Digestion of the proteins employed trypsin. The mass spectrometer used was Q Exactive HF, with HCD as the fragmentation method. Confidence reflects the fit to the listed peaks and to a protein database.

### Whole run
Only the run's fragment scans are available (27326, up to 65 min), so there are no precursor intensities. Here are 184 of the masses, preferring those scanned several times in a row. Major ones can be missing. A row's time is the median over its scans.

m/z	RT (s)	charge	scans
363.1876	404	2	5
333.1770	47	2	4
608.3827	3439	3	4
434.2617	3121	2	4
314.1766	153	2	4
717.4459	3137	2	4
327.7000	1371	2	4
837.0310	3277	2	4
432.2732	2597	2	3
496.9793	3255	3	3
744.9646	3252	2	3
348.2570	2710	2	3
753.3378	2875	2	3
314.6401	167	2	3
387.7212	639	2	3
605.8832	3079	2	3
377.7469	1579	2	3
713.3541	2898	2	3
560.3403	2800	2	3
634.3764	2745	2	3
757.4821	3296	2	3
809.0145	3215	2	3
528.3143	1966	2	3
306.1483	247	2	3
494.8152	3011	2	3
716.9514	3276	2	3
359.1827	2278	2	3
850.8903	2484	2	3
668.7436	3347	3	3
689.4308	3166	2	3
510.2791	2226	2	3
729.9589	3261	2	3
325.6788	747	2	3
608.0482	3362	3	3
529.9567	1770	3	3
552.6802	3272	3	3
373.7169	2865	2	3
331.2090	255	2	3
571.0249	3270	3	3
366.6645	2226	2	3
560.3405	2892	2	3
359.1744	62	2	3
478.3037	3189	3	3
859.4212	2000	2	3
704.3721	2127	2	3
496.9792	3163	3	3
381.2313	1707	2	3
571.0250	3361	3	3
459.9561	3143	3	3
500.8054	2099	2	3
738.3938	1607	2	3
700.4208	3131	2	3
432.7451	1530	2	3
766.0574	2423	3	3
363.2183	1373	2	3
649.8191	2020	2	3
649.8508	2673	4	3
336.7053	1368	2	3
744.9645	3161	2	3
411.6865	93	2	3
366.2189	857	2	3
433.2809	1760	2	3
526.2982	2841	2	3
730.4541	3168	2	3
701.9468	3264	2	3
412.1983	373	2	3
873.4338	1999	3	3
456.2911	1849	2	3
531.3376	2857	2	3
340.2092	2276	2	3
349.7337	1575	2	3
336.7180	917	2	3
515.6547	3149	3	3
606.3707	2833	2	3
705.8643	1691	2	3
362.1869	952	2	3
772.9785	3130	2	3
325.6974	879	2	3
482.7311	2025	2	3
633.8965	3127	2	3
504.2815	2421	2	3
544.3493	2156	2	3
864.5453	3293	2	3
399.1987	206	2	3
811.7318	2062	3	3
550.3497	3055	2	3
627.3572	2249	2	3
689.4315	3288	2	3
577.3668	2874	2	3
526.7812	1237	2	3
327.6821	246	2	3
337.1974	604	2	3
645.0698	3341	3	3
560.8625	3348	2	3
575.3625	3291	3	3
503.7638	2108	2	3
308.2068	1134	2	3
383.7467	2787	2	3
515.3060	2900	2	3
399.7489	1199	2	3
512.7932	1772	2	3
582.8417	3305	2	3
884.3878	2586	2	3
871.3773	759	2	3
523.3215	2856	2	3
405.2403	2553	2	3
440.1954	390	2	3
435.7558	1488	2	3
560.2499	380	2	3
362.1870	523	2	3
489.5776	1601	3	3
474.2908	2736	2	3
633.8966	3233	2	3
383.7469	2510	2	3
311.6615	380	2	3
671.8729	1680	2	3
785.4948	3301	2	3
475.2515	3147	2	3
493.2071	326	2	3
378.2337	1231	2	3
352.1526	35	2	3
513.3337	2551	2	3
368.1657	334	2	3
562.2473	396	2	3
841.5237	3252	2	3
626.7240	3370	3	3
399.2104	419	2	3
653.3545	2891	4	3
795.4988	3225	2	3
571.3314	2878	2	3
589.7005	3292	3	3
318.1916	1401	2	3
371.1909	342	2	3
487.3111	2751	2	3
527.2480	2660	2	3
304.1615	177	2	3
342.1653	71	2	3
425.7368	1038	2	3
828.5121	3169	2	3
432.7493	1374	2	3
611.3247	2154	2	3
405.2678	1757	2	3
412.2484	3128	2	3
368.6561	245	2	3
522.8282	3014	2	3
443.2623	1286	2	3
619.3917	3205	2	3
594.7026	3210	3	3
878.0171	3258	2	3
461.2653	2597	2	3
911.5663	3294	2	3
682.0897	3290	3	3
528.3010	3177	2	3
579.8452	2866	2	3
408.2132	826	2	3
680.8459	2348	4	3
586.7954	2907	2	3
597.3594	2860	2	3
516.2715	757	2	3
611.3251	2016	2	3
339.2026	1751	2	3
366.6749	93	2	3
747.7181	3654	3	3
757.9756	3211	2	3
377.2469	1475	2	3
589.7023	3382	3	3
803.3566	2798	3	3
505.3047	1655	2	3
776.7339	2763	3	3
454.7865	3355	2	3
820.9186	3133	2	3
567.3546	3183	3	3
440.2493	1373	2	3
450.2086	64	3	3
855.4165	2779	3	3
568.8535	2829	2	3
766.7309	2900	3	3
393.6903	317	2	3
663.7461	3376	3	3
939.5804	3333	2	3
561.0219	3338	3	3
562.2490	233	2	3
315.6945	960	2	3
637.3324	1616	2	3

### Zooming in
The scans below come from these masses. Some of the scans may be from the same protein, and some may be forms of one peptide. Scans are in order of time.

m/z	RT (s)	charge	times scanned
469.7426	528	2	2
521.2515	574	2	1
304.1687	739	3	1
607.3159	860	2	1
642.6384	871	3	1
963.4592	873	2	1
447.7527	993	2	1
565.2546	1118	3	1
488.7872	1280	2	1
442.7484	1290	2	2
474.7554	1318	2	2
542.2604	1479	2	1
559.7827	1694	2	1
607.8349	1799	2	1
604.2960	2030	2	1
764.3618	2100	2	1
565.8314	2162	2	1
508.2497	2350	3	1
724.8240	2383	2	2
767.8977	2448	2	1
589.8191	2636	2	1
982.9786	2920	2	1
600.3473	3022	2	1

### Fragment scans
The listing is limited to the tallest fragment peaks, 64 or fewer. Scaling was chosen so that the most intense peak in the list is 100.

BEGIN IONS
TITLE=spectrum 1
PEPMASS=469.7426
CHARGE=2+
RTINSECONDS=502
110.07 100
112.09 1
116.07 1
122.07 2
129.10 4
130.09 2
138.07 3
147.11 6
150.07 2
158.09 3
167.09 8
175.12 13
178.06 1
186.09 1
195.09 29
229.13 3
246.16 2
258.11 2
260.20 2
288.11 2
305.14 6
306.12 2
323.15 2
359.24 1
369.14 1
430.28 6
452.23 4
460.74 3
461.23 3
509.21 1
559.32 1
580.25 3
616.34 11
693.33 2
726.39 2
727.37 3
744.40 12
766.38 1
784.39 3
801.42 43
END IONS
Marked peaks:
175.12 y1 +R
246.16 y2 +A
359.24 y3 +I
430.28 y4 +A
559.32 y5 +E
616.34 y6 +G
744.40 y7 +Q
801.42 y8 +G
195.09 b2 +HG
323.15 b3 +Q
509.21 b5 +GE
580.25 b6 +A
693.33 b7 +I
158.09 y1-NH3
229.13 y2-NH3
726.39 y7-H2O
727.37 y7-NH3
784.39 y8-NH3
305.14 b3-H2O
306.12 b3-NH3
167.09 a2
460.74 p-H2O²⁺
461.23 p-NH3²⁺
186.09 int GQ
258.11 int GEA
110.07 immonium H
112.09 immonium R-NH3
ID: HGQGEAIAR (99%)

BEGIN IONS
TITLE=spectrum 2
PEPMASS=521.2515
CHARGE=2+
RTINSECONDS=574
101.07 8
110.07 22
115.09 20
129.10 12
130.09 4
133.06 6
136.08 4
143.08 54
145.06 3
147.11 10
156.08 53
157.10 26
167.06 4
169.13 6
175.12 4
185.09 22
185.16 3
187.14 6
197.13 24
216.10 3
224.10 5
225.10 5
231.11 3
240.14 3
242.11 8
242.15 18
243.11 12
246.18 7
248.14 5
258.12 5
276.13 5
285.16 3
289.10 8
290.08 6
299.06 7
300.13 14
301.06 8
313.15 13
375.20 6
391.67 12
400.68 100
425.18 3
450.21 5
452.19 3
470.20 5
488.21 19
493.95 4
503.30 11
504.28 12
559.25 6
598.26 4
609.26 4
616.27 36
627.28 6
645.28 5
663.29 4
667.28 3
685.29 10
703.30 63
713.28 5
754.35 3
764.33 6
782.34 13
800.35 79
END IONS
Marked peaks:
156.08 y1 +H
243.11 y2 +S
300.13 y3 +G
488.21 y5 +ST
559.25 y6 +A
616.27 y7 +G
703.30 y8 +S
800.35 y9 +P
400.68 y9²⁺
450.21 y10²⁺ +V
143.08 b2 +AA
242.15 b3 +V
225.10 y2-H2O
470.20 y5-H2O
598.26 y7-H2O
685.29 y8-H2O
782.34 y9-H2O
391.67 y9-H2O²⁺
115.09 a2
145.06 int SG
157.10 int PS-CO
169.13 int VP-CO
185.09 int PS
197.13 int VP
216.10 int SGA
224.10 int PSG-H2O
242.11 int PSG
313.15 int PSGA
110.07 immonium H
ID: AAVPSGASTGSH (99%)

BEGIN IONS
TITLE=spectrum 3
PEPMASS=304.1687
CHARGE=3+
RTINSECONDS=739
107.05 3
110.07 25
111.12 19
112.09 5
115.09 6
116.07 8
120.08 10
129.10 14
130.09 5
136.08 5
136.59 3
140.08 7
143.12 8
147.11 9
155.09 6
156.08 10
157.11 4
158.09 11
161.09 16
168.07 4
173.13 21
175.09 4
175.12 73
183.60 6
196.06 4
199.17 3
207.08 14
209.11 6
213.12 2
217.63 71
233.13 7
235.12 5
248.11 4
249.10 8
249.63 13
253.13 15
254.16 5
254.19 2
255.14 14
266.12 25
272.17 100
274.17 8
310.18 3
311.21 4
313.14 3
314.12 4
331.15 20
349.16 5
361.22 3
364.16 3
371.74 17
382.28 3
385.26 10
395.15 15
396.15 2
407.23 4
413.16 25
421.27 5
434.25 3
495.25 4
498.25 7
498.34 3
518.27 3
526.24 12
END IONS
Marked peaks:
175.12 y1 +R
272.17 y2 +P
136.59 y2²⁺
385.26 y3 +L
498.34 y4 +I
266.12 b2 +HQ
413.16 b3 +M[Oxidation]
207.08 b3²⁺
526.24 b4 +I
157.11 y1-H2O
158.09 y1-NH3
254.16 y2-H2O
255.14 y2-NH3
248.11 b2-H2O
249.10 b2-NH3
349.16 b3-CH4SO
395.15 b3-H2O
498.25 a4
110.07 immonium H
112.09 immonium R-NH3
ID: HQM[Oxidation]ILPR (98%)

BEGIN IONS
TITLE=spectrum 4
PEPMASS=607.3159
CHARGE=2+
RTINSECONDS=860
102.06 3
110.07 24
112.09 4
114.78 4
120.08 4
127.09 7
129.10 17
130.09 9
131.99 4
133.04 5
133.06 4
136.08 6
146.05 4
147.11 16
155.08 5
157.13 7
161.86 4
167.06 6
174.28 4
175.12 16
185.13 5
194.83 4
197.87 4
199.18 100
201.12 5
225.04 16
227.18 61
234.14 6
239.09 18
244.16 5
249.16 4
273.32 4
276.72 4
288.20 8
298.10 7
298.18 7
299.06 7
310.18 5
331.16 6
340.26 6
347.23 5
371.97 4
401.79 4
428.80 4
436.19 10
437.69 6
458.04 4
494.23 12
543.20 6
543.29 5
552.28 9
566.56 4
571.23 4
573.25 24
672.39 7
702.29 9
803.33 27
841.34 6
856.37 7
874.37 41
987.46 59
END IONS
Marked peaks:
147.11 y1 +K
436.19 y3 +C[Carbamidomethyl]E
573.25 y4 +H
702.29 y5 +E
803.33 y6 +T
874.37 y7 +A
437.69 y7²⁺
987.46 y8 +I
494.23 y8²⁺
227.18 b2 +II
340.26 b3 +I
129.10 y1-H2O
130.09 y1-NH3
856.37 y7-H2O
199.18 a2
157.13 int IA-CO
185.13 int IA
298.10 int HC[Carbamidomethyl]
102.06 immonium E
110.07 immonium H
133.04 immonium C(cam)
ID: IIIATEHC[Carbamidomethyl]EK (99%)

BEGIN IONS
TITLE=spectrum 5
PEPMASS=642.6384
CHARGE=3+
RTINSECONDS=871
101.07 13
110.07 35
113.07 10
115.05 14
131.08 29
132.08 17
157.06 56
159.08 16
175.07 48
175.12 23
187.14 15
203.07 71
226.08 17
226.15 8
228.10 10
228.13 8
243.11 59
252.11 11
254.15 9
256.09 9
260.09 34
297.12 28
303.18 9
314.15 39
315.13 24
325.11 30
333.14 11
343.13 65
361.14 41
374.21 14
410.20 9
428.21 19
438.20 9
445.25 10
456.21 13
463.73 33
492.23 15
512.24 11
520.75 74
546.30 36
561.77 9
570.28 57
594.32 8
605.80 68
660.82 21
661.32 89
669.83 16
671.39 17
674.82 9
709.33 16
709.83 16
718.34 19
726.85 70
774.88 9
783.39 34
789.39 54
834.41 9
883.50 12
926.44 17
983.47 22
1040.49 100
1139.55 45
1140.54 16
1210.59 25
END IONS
Marked peaks:
175.12 y1 +R
303.18 y3 +GA
374.21 y4 +A
445.25 y5 +A
546.30 y6 +T
661.32 y7 +D
789.39 y8 +Q
926.44 y9 +H
463.73 y9²⁺
983.47 y10 +G
492.23 y10²⁺
1040.49 y11 +G
520.75 y11²⁺
1139.55 y12 +V
570.28 y12²⁺
1210.59 y13 +A
605.80 y13²⁺
669.83 y14²⁺ +Q
726.85 y15²⁺ +N
783.39 y16²⁺ +I
203.07 b2 +SD
260.09 b3 +G
361.14 b4 +T
512.24 y11-NH3²⁺
561.77 y12-NH3²⁺
660.82 y14-H2O²⁺
718.34 y15-NH3²⁺
774.88 y16-NH3²⁺
343.13 b4-H2O
456.21 b5-H2O
175.07 a2
115.05 int GG
131.08 int GT-CO
159.08 int GT
228.13 int IN
243.11 int NQ
252.11 int GGH
314.15 int NQA
101.07 immonium Q
110.07 immonium H
ID: SDGTINQAVGGHQDTAAGAR (99%)

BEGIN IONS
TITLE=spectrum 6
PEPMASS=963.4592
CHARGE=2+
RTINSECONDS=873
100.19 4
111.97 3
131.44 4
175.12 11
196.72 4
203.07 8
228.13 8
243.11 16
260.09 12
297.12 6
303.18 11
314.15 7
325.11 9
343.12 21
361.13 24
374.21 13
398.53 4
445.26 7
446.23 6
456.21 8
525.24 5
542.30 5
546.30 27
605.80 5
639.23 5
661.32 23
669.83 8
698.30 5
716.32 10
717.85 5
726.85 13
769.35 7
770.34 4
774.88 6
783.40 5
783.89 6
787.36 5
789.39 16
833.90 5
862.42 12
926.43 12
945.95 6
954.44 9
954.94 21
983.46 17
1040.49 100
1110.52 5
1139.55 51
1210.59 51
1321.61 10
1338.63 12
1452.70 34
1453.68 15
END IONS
Same neutral mass as scan 5, at another charge and at about the same time. Shared peaks include that scan's y10, y11, y12, y13, y13²⁺, y14²⁺, y15²⁺ and y16²⁺.
Marked peaks:
175.12 y1 +R
303.18 y3 +GA
374.21 y4 +A
445.26 y5 +A
546.30 y6 +T
661.32 y7 +D
789.39 y8 +Q
926.43 y9 +H
983.46 y10 +G
1040.49 y11 +G
1139.55 y12 +V
1210.59 y13 +A
605.80 y13²⁺
1338.63 y14 +Q
669.83 y14²⁺
1452.70 y15 +N
726.85 y15²⁺
783.40 y16²⁺ +I
862.42 y18²⁺ +GT
203.07 b2 +SD
260.09 b3 +G
361.13 b4 +T
716.32 b7 +INQ
787.36 b8 +A
1321.61 y14-NH3
717.85 y15-H2O²⁺
774.88 y16-NH3²⁺
343.12 b4-H2O
456.21 b5-H2O
698.30 b7-H2O
769.35 b8-H2O
770.34 b8-NH3
954.44 p-H2O²⁺
954.94 p-NH3²⁺
228.13 int IN
243.11 int NQ
314.15 int NQA
ID: SDGTINQAVGGHQDTAAGAR (99%)

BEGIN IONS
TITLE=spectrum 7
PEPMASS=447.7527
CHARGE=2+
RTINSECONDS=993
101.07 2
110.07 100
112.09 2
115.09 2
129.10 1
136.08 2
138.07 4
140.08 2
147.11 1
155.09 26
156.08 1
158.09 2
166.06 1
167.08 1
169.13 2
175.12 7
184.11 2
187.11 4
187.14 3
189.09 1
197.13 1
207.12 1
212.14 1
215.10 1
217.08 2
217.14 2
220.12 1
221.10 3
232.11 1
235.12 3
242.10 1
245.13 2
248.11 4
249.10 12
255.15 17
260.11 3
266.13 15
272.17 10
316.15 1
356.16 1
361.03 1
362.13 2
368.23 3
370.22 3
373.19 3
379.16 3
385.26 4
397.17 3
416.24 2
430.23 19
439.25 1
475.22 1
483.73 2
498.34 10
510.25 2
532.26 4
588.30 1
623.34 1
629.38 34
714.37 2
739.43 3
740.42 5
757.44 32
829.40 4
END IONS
Relative to scan 3, this peptide measures about 15.99 Da lighter. Shared peaks include that scan's b2, y1, y2, y3 and y4. Moved by the same mass: scan 3's b3 to 397.17, b4 to 510.25.
Marked peaks:
175.12 y1 +R
272.17 y2 +P
385.26 y3 +L
498.34 y4 +I
629.38 y5 +M
757.44 y6 +Q
266.13 b2 +HQ
397.17 b3 +M
510.25 b4 +I
623.34 b5 +L
158.09 y1-NH3
255.15 y2-NH3
368.23 y3-NH3
740.42 y6-NH3
248.11 b2-H2O
249.10 b2-NH3
379.16 b3-H2O
217.14 int MI-CO
232.11 int QM-CO
245.13 int MI
260.11 int QM
373.19 int QMI
101.07 immonium Q
110.07 immonium H
112.09 immonium R-NH3
ID: HQMILPR (99%)

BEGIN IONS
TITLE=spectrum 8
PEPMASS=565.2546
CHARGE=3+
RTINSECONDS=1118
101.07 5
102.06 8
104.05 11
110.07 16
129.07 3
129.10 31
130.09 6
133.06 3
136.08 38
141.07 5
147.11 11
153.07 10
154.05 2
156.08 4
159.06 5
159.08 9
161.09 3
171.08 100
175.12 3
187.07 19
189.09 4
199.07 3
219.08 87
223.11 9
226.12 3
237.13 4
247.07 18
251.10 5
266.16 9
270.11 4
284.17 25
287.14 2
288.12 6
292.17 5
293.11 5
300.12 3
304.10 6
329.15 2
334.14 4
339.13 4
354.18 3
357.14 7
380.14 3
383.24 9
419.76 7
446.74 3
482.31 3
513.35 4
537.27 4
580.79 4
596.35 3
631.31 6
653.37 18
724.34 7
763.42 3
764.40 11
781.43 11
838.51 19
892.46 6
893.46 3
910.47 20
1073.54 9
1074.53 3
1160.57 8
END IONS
Marked peaks:
147.11 y1 +K
284.17 y2 +H
383.24 y3 +V
482.31 y4 +V
596.35 y5 +N
653.37 y6 +G
781.43 y7 +Q
910.47 y8 +E
1073.54 y9 +Y
537.27 y9²⁺
1160.57 y10 +S
580.79 y10²⁺
631.31 y11²⁺ +T
724.34 y13²⁺ +GE
247.07 b2 +DM
304.10 b3 +G
129.10 y1-H2O
130.09 y1-NH3
266.16 y2-H2O
764.40 y7-NH3
892.46 y8-H2O
446.74 y8-H2O²⁺
219.08 a2
159.08 int GE-CO
161.09 int TS-CO
171.08 int TS-H2O
187.07 int GE
189.09 int TS
223.11 int SY-CO
237.13 int VH
251.10 int SY
270.11 int GET-H2O
288.12 int GET
293.11 int YE
380.14 int SYE
101.07 immonium Q
102.06 immonium E
104.05 immonium M
110.07 immonium H
136.08 immonium Y
ID: DMGETSYEQGNVVHK (99%)

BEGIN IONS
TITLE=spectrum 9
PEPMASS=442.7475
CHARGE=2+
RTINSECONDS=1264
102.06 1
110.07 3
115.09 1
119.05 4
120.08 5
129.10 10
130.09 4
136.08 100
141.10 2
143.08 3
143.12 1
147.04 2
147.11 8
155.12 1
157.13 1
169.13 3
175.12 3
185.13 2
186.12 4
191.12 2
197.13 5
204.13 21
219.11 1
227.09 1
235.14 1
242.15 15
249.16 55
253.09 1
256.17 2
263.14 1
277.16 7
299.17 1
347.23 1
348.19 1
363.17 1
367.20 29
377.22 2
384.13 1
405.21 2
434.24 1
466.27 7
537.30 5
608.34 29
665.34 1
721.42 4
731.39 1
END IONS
Marked peaks:
147.11 y1 +K
204.13 y2 +G
367.20 y3 +Y
466.27 y4 +V
537.30 y5 +A
608.34 y6 +A
721.42 y7 +I
277.16 b2 +YI
348.19 b3 +A
129.10 y1-H2O
130.09 y1-NH3
186.12 y2-H2O
249.16 a2
115.09 int AA-CO
143.08 int AA
157.13 int IA-CO
185.13 int IA
235.14 int VY-CO
242.15 int AAV
256.17 int IAA
263.14 int VY
405.21 int AAVY
136.08 immonium Y
ID: YIAAVYGK (99%)

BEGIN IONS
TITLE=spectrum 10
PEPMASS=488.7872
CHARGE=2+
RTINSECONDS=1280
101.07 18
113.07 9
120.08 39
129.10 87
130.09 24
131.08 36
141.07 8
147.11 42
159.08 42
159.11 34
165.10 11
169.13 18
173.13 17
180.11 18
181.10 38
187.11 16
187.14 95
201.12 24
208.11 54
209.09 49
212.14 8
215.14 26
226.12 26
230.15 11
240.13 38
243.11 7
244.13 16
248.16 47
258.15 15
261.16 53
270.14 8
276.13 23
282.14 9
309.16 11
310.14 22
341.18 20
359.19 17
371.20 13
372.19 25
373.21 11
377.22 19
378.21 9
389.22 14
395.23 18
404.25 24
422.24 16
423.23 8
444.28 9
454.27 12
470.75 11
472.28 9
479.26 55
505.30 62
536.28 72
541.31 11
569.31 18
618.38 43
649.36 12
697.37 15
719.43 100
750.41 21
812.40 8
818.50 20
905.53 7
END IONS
Marked peaks:
147.11 y1 +K
248.16 y2 +T
404.25 y4 +GV
505.30 y5 +T
618.38 y6 +I
719.43 y7 +T
818.50 y8 +V
905.53 y9 +S
159.08 b2 +AS
258.15 b3 +V
359.19 b4 +T
472.28 b5 +I
129.10 y1-H2O
130.09 y1-NH3
141.07 b2-H2O
240.13 b3-H2O
341.18 b4-H2O
454.27 b5-H2O
131.08 a2
230.15 a3
373.21 int TITG
ID: ASVTITGVTK (99%)

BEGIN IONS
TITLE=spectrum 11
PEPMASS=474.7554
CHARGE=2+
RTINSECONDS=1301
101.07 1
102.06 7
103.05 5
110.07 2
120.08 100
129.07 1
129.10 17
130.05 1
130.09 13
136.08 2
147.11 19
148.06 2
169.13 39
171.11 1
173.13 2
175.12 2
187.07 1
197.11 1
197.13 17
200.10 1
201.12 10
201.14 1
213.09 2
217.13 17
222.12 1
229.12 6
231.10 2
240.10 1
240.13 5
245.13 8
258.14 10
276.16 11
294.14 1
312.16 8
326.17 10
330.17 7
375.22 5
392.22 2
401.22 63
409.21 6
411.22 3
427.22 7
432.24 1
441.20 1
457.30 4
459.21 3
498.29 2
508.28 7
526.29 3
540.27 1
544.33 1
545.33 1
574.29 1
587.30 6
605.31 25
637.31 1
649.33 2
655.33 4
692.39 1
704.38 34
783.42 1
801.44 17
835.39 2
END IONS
Marked peaks:
147.11 y1 +K
276.16 y2 +E
375.22 y3 +V
605.31 y5 +ET
704.38 y6 +V
801.44 y7 +P
401.22 y7²⁺
245.13 b2 +FP
574.29 b5 +VET
129.10 y1-H2O
130.09 y1-NH3
258.14 y2-H2O
587.30 y5-H2O
783.42 y7-H2O
392.22 y7-H2O²⁺
217.13 a2
169.13 int PV-CO
173.13 int TV-CO
197.13 int PV
201.12 int TV
213.09 int ET-H2O
229.12 int VE
231.10 int ET
312.16 int VET-H2O
326.17 int PVE
330.17 int VET
427.22 int PVET
459.21 int ETVE
526.29 int PVETV
655.33 int PVETVE
102.06 immonium E
120.08 immonium F
ID: FPVETVEK (99%)

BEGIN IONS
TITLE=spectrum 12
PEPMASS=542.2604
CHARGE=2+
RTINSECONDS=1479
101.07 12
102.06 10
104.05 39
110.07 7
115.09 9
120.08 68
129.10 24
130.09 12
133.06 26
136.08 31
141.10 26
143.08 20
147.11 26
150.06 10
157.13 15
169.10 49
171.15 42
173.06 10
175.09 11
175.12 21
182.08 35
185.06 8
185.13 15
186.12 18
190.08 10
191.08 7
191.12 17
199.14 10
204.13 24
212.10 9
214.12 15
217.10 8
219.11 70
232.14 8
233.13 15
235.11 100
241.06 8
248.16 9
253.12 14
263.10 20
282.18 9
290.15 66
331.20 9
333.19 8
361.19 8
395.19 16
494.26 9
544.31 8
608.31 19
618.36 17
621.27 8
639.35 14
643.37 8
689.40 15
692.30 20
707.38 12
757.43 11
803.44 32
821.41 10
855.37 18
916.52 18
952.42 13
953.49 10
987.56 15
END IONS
Marked peaks:
147.11 y1 +K
248.16 y2 +T
395.19 y3 +M[Oxidation]
494.26 y4 +V
608.31 y5 +N
707.38 y6 +V
821.41 y7 +N
263.10 b2 +DF
129.10 y1-H2O
130.09 y1-NH3
331.20 y3-CH4SO
544.31 y5-CH4SO
643.37 y6-CH4SO
757.43 y7-CH4SO
235.11 a2
361.19 int FNV
104.05 immonium M
120.08 immonium F
ID: DFNVNVM[Oxidation]TK (99%)

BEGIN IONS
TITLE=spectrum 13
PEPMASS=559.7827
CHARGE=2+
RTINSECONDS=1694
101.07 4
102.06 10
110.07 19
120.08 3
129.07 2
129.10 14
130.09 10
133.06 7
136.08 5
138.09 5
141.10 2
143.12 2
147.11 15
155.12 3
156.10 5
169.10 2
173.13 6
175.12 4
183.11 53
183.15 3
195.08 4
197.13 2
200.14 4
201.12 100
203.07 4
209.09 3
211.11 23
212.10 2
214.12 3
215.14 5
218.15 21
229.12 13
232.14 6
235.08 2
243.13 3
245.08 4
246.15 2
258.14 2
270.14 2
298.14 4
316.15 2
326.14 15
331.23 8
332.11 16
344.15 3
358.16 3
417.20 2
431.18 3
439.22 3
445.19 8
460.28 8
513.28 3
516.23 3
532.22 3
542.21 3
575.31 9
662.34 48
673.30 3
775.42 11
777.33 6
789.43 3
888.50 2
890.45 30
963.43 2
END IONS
Marked peaks:
147.11 y1 +K
218.15 y2 +A
331.23 y3 +I
460.28 y4 +E
575.31 y5 +D
662.34 y6 +S
775.42 y7 +L
890.45 y8 +D
229.12 b2 +EV
344.15 b3 +D
129.10 y1-H2O
130.09 y1-NH3
200.14 y2-H2O
211.11 b2-H2O
326.14 b3-H2O
439.22 b4-H2O
102.06 a1
201.12 a2
316.15 a3
203.07 int SD
215.14 int EI-CO
243.13 int EI
245.08 int DE
332.11 int SDE
358.16 int DEI
431.18 int DLSD
445.19 int LSDE
ID: EVDLSDEIAK (99%)

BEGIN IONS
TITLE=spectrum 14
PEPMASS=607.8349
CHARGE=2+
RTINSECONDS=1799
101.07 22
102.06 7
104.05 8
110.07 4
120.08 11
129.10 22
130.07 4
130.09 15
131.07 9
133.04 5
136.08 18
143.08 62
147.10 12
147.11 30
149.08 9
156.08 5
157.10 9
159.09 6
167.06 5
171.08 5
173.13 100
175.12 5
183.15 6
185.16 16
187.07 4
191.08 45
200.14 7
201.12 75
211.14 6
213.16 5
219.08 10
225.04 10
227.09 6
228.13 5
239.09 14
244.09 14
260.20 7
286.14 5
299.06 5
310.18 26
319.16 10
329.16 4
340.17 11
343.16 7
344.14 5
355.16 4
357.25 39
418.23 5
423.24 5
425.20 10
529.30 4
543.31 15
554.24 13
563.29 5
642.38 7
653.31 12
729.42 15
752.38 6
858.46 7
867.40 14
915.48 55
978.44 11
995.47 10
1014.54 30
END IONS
Marked peaks:
147.11 y1 +K
260.20 y2 +L
357.25 y3 +P
543.31 y5 +GE
642.38 y6 +V
729.42 y7 +S
858.46 y8 +E
915.48 y9 +G
1014.54 y10 +V
201.12 b2 +SL
129.10 y1-H2O
130.09 y1-NH3
173.13 a2
157.10 int VG
183.15 int PL-CO
185.16 int LV-CO
187.07 int GE
211.14 int PL
213.16 int LV
286.14 int VGE
102.06 immonium E
ID: SLVGESVGEPLK (99%)

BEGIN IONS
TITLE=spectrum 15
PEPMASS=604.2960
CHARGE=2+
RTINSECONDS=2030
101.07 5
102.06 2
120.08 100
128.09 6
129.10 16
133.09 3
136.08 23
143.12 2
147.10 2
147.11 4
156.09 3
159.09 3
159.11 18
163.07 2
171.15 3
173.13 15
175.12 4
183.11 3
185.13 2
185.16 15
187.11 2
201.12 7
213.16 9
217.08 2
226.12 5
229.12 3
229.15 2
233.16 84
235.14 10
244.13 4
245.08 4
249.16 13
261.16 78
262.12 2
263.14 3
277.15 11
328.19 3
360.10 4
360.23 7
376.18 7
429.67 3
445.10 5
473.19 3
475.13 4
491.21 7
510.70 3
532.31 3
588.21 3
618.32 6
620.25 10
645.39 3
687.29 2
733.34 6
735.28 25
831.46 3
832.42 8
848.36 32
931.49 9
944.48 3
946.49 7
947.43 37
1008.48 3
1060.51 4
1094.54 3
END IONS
Marked peaks:
147.11 y1 +K
376.18 y3 +DN
491.21 y4 +D
620.25 y5 +E
735.28 y6 +D
848.36 y7 +L
1060.51 y9 +LV
261.16 b2 +FL
360.23 b3 +V
832.42 b7
947.43 b8 +D
129.10 y1-H2O
244.13 y2-NH3
473.19 y4-H2O
233.16 a2
185.16 int LV-CO
201.12 int LD-CO
213.16 int LV
217.08 int DE-CO
229.12 int LD
245.08 int DE
328.19 int VLD
360.10 int DED
475.13 int DEDD
102.06 immonium E
120.08 immonium F
ID: FLVLDEDDNK (99%)

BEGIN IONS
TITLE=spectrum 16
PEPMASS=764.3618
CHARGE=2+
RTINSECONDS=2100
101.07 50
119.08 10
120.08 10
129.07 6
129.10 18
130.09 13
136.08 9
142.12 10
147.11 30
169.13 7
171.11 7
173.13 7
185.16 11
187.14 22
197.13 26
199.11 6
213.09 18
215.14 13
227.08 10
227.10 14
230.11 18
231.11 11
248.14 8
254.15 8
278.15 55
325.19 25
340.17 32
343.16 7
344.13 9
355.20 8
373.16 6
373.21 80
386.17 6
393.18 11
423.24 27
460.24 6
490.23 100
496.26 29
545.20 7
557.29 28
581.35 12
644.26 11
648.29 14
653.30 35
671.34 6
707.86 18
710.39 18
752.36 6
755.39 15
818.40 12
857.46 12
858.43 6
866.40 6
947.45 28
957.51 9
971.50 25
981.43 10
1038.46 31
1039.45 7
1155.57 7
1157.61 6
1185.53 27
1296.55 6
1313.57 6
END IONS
Marked peaks:
147.11 y1 +K
278.15 y2 +M
393.18 y3 +D
490.23 y4 +P
653.30 y5 +Y
752.36 y6 +V
866.40 y7 +N
981.43 y8 +D
1038.46 y9 +G
1185.53 y10 +F
1313.57 y11 +Q
215.14 b2 +LT
129.10 y1-H2O
130.09 y1-NH3
1296.55 y11-NH3
648.29 y11-H2O²⁺
197.13 b2-H2O
325.19 b3-H2O
187.14 a2
213.09 int PD
230.11 int TQ
344.13 int PDM
386.17 int GDNV
101.07 immonium Q
120.08 immonium F
136.08 immonium Y
ID: LTQFGDNVYPDMK (99%)

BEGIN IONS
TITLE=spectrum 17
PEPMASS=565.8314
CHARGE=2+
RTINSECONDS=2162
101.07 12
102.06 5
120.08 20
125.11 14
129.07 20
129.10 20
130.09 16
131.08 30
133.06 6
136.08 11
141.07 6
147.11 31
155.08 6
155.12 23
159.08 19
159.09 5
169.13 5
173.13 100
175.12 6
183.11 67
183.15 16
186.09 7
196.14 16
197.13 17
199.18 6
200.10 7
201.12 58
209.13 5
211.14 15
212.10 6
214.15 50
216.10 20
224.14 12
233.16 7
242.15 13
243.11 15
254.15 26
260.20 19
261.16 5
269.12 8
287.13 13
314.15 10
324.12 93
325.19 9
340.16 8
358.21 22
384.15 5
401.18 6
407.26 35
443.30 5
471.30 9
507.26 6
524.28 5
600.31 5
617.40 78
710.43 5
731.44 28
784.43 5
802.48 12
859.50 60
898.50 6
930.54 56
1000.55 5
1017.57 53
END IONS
Marked peaks:
147.11 y1 +K
260.20 y2 +L
407.26 y3 +F
617.40 y5 +PI
731.44 y6 +N
802.48 y7 +A
859.50 y8 +G
930.54 y9 +A
1017.57 y10 +S
201.12 b2 +LS
129.10 y1-H2O
130.09 y1-NH3
1000.55 y10-NH3
183.11 b2-H2O
254.15 b3-H2O
173.13 a2
101.07 int AG-CO
129.07 int AG
131.08 int SA-CO
141.07 int SA-H2O
159.08 int SA
183.15 int PI-CO
186.09 int AN
200.10 int AGA
211.14 int PI
212.10 int NP
216.10 int SAG
233.16 int IF-CO
243.11 int GAN
261.16 int IF
287.13 int SAGA
314.15 int AGAN
325.19 int NPI
358.21 int PIF
471.30 int PIFL
120.08 immonium F
ID: LSAGANPIFLK (99%)

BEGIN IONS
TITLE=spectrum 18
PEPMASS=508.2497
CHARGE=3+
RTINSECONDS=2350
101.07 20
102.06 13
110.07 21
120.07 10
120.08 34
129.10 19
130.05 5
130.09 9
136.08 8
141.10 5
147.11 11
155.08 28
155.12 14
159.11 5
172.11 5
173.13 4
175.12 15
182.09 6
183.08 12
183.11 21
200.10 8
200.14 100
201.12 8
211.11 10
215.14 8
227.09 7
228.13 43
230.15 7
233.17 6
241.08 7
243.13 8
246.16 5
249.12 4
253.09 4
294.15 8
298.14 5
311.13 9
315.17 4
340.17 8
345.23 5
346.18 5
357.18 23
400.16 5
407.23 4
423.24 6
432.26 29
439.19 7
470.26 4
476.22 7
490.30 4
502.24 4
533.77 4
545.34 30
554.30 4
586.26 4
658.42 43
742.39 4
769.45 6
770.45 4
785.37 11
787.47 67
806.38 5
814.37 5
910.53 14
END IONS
Marked peaks:
147.11 y1 +K
294.15 y2 +M[Oxidation]
407.23 y3 +I
554.30 y4 +F
346.18 y5²⁺ +H
806.38 y6 +D
533.77 y8²⁺ +FI
200.10 b2 +QA
129.10 y1-H2O
130.09 y1-NH3
230.15 y2-CH4SO
490.30 y4-CH4SO
742.39 y6-CH4SO
182.09 b2-H2O
183.08 b2-NH3
311.13 b3-NH3
439.19 b4-H2O
586.26 b5-H2O
814.37 b7-H2O
476.22 b8-H2O²⁺
101.07 a1
172.11 a2
502.24 p-H2O³⁺
400.16 int DHF
102.06 immonium E
110.07 immonium H
120.08 immonium F
ID: QAQEFIDHFIM[Oxidation]K (99%)
Probable second peptide in the scan: NLELLSVAR/2 at m/z 507.80, with y1 175.12, b2 228.13, y2 246.16, y3 345.23, b3 357.18, y4 432.26, b4 470.26, y5 545.34, y6 658.42, y7 787.47

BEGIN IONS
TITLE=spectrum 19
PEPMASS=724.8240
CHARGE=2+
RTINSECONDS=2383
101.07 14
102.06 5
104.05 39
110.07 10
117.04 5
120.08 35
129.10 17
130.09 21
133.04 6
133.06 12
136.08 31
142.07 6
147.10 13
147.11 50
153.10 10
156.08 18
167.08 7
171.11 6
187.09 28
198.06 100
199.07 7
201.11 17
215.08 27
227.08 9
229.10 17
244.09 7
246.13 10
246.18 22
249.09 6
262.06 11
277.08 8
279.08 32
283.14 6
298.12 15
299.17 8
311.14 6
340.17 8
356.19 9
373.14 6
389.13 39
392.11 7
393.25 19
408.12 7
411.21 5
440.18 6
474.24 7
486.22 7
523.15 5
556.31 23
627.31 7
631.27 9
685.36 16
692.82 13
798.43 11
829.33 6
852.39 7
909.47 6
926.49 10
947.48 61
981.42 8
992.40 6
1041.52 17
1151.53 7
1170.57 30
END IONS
Marked peaks:
147.11 y1 +K
246.18 y2 +V
393.25 y3 +F
556.31 y4 +Y
685.36 y5 +E
798.43 y6 +I
926.49 y7 +Q
1041.52 y8 +D
1170.57 y9 +E
279.08 b2 +MM[Oxidation]
408.12 b3 +E
523.15 b4 +D
129.10 y1-H2O
130.09 y1-NH3
909.47 y7-NH3
215.08 b2-CH4SO
992.40 b8-CH4SO
692.82 p-CH4SO²⁺
373.14 int EDQ
392.11 int M[Oxidation]ED
101.07 immonium Q
102.06 immonium E
104.05 immonium M
120.08 immonium F
136.08 immonium Y
ID: MM[Oxidation]EDQIEYFVK (60%) / M[Oxidation]MEDQIEYFVK (40%)

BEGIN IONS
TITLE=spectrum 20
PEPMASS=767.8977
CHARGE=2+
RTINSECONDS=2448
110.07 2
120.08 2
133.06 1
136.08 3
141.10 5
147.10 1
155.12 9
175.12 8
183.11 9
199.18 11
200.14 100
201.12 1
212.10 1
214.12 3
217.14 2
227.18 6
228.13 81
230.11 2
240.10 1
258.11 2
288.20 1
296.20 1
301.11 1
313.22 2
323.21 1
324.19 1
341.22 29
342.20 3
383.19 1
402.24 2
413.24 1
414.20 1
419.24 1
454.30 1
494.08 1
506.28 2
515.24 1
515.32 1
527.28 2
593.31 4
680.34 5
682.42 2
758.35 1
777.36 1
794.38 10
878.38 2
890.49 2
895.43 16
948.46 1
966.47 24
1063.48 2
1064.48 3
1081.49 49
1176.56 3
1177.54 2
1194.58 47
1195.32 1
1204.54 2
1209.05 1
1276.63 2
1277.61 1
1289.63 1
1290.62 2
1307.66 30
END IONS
Marked peaks:
175.12 y1 +R
288.20 y2 +L
419.24 y3 +M
506.28 y4 +S
593.31 y5 +S
680.34 y6 +S
794.38 y7 +N
895.43 y8 +T
966.47 y9 +A
1081.49 y10 +D
1194.58 y11 +I
1307.66 y12 +I
228.13 b2 +NI
341.22 b3 +I
454.30 b4 +I
777.36 y7-NH3
948.46 y9-H2O
1063.48 y10-H2O
1064.48 y10-NH3
1176.56 y11-H2O
1177.54 y11-NH3
323.21 b3-H2O
324.19 b3-NH3
200.14 a2
313.22 a3
199.18 int II-CO
227.18 int II
342.20 int IID
413.24 int IIDA
ID: NIIIDATNSSSMLR (99%)

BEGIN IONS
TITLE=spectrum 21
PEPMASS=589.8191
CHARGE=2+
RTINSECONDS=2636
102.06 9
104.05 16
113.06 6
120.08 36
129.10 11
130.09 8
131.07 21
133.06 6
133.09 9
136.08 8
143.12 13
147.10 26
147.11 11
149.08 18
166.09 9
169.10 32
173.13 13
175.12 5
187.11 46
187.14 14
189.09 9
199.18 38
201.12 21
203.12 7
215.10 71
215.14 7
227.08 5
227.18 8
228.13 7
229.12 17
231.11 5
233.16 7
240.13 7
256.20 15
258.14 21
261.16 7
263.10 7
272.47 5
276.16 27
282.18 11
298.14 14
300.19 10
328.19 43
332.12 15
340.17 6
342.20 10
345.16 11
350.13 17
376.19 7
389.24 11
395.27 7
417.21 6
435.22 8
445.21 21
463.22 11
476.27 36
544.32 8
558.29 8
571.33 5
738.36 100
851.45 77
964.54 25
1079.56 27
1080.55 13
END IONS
Marked peaks:
147.11 y1 +K
276.16 y2 +E
389.24 y3 +I
476.27 y4 +S
738.36 y6 +FD
851.45 y7 +I
964.54 y8 +I
1079.56 y9 +D
215.10 b2 +VD
328.19 b3 +I
129.10 y1-H2O
130.09 y1-NH3
258.14 y2-H2O
187.11 a2
300.19 a3
173.13 int SI-CO
199.18 int II-CO
201.12 int SI
227.18 int II
229.12 int DI
233.16 int IF-CO
261.16 int IF
263.10 int FD
332.12 int FDS-H2O
342.20 int DII
350.13 int FDS
376.19 int IFD
463.22 int IFDS
102.06 immonium E
120.08 immonium F
ID: VDIIFDSIEK (99%)

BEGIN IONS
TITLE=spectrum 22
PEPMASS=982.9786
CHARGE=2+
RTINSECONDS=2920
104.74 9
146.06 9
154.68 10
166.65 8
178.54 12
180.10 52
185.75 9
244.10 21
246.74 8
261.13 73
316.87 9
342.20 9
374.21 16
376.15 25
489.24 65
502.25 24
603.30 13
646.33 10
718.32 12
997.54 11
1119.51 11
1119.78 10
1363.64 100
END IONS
Marked peaks:
502.25 y4
603.30 y5 +T
718.32 y6 +D
1119.51 y10
1363.64 y12 +PF
261.13 b2 +IM[Oxidation]
374.21 b3 +I
489.24 b4 +D
342.20 int IDI
376.15 int M[Oxidation]ID
ID: IM[Oxidation]IDIPFSNTVDTPEEK (99%)

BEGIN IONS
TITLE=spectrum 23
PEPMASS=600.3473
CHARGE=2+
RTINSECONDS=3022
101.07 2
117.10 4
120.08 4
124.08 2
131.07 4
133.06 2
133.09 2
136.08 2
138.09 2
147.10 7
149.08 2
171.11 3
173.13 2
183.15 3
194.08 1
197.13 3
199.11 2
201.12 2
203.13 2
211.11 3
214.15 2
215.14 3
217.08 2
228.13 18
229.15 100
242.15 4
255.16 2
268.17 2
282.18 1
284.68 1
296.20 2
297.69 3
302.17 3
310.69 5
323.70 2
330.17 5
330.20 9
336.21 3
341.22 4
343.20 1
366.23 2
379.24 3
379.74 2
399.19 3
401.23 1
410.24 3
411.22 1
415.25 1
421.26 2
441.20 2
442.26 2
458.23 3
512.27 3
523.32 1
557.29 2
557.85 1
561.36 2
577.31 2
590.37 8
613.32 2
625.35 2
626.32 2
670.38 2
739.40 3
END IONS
Marked peaks:
229.15 y2 +PL
330.20 y3 +T
228.13 b2 +VQ
341.22 b3 +I
442.26 b4 +T
557.29 b5 +D
670.38 b6 +L
211.11 b2-NH3
739.40 b7-H2O
171.11 int TP-CO
173.13 int LS-CO
197.13 int IT-H2O
199.11 int TP
201.12 int LS
214.15 int QI-CO
215.14 int IT
217.08 int TD
242.15 int QI
302.17 int SIT
330.17 int ITD
343.20 int QIT
415.25 int LSIT
458.23 int QITD
101.07 immonium Q
ID: VQITDLSITPL (99%)

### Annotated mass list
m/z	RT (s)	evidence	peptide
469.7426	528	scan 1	HGQGEAIAR
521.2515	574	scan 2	AAVPSGASTGSH
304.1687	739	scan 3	HQM[Oxidation]ILPR
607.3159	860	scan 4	IIIATEHC[Carbamidomethyl]EK
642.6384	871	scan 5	SDGTINQAVGGHQDTAAGAR
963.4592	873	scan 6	SDGTINQAVGGHQDTAAGAR
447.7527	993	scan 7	HQMILPR
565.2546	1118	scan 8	DMGETSYEQGNVVHK
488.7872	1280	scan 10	ASVTITGVTK
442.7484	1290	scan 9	YIAAVYGK
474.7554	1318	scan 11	FPVETVEK
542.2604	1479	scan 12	DFNVNVM[Oxidation]TK
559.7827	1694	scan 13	EVDLSDEIAK
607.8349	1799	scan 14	SLVGESVGEPLK
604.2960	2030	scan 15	FLVLDEDDNK
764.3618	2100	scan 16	LTQFGDNVYPDMK
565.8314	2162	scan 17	LSAGANPIFLK
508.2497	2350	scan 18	QAQEFIDHFIM[Oxidation]K
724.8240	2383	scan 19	MM[Oxidation]EDQIEYFVK (site uncertain)
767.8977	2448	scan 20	NIIIDATNSSSMLR
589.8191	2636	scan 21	VDIIFDSIEK
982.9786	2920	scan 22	IM[Oxidation]IDIPFSNTVDTPEEK
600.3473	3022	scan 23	VQITDLSITPL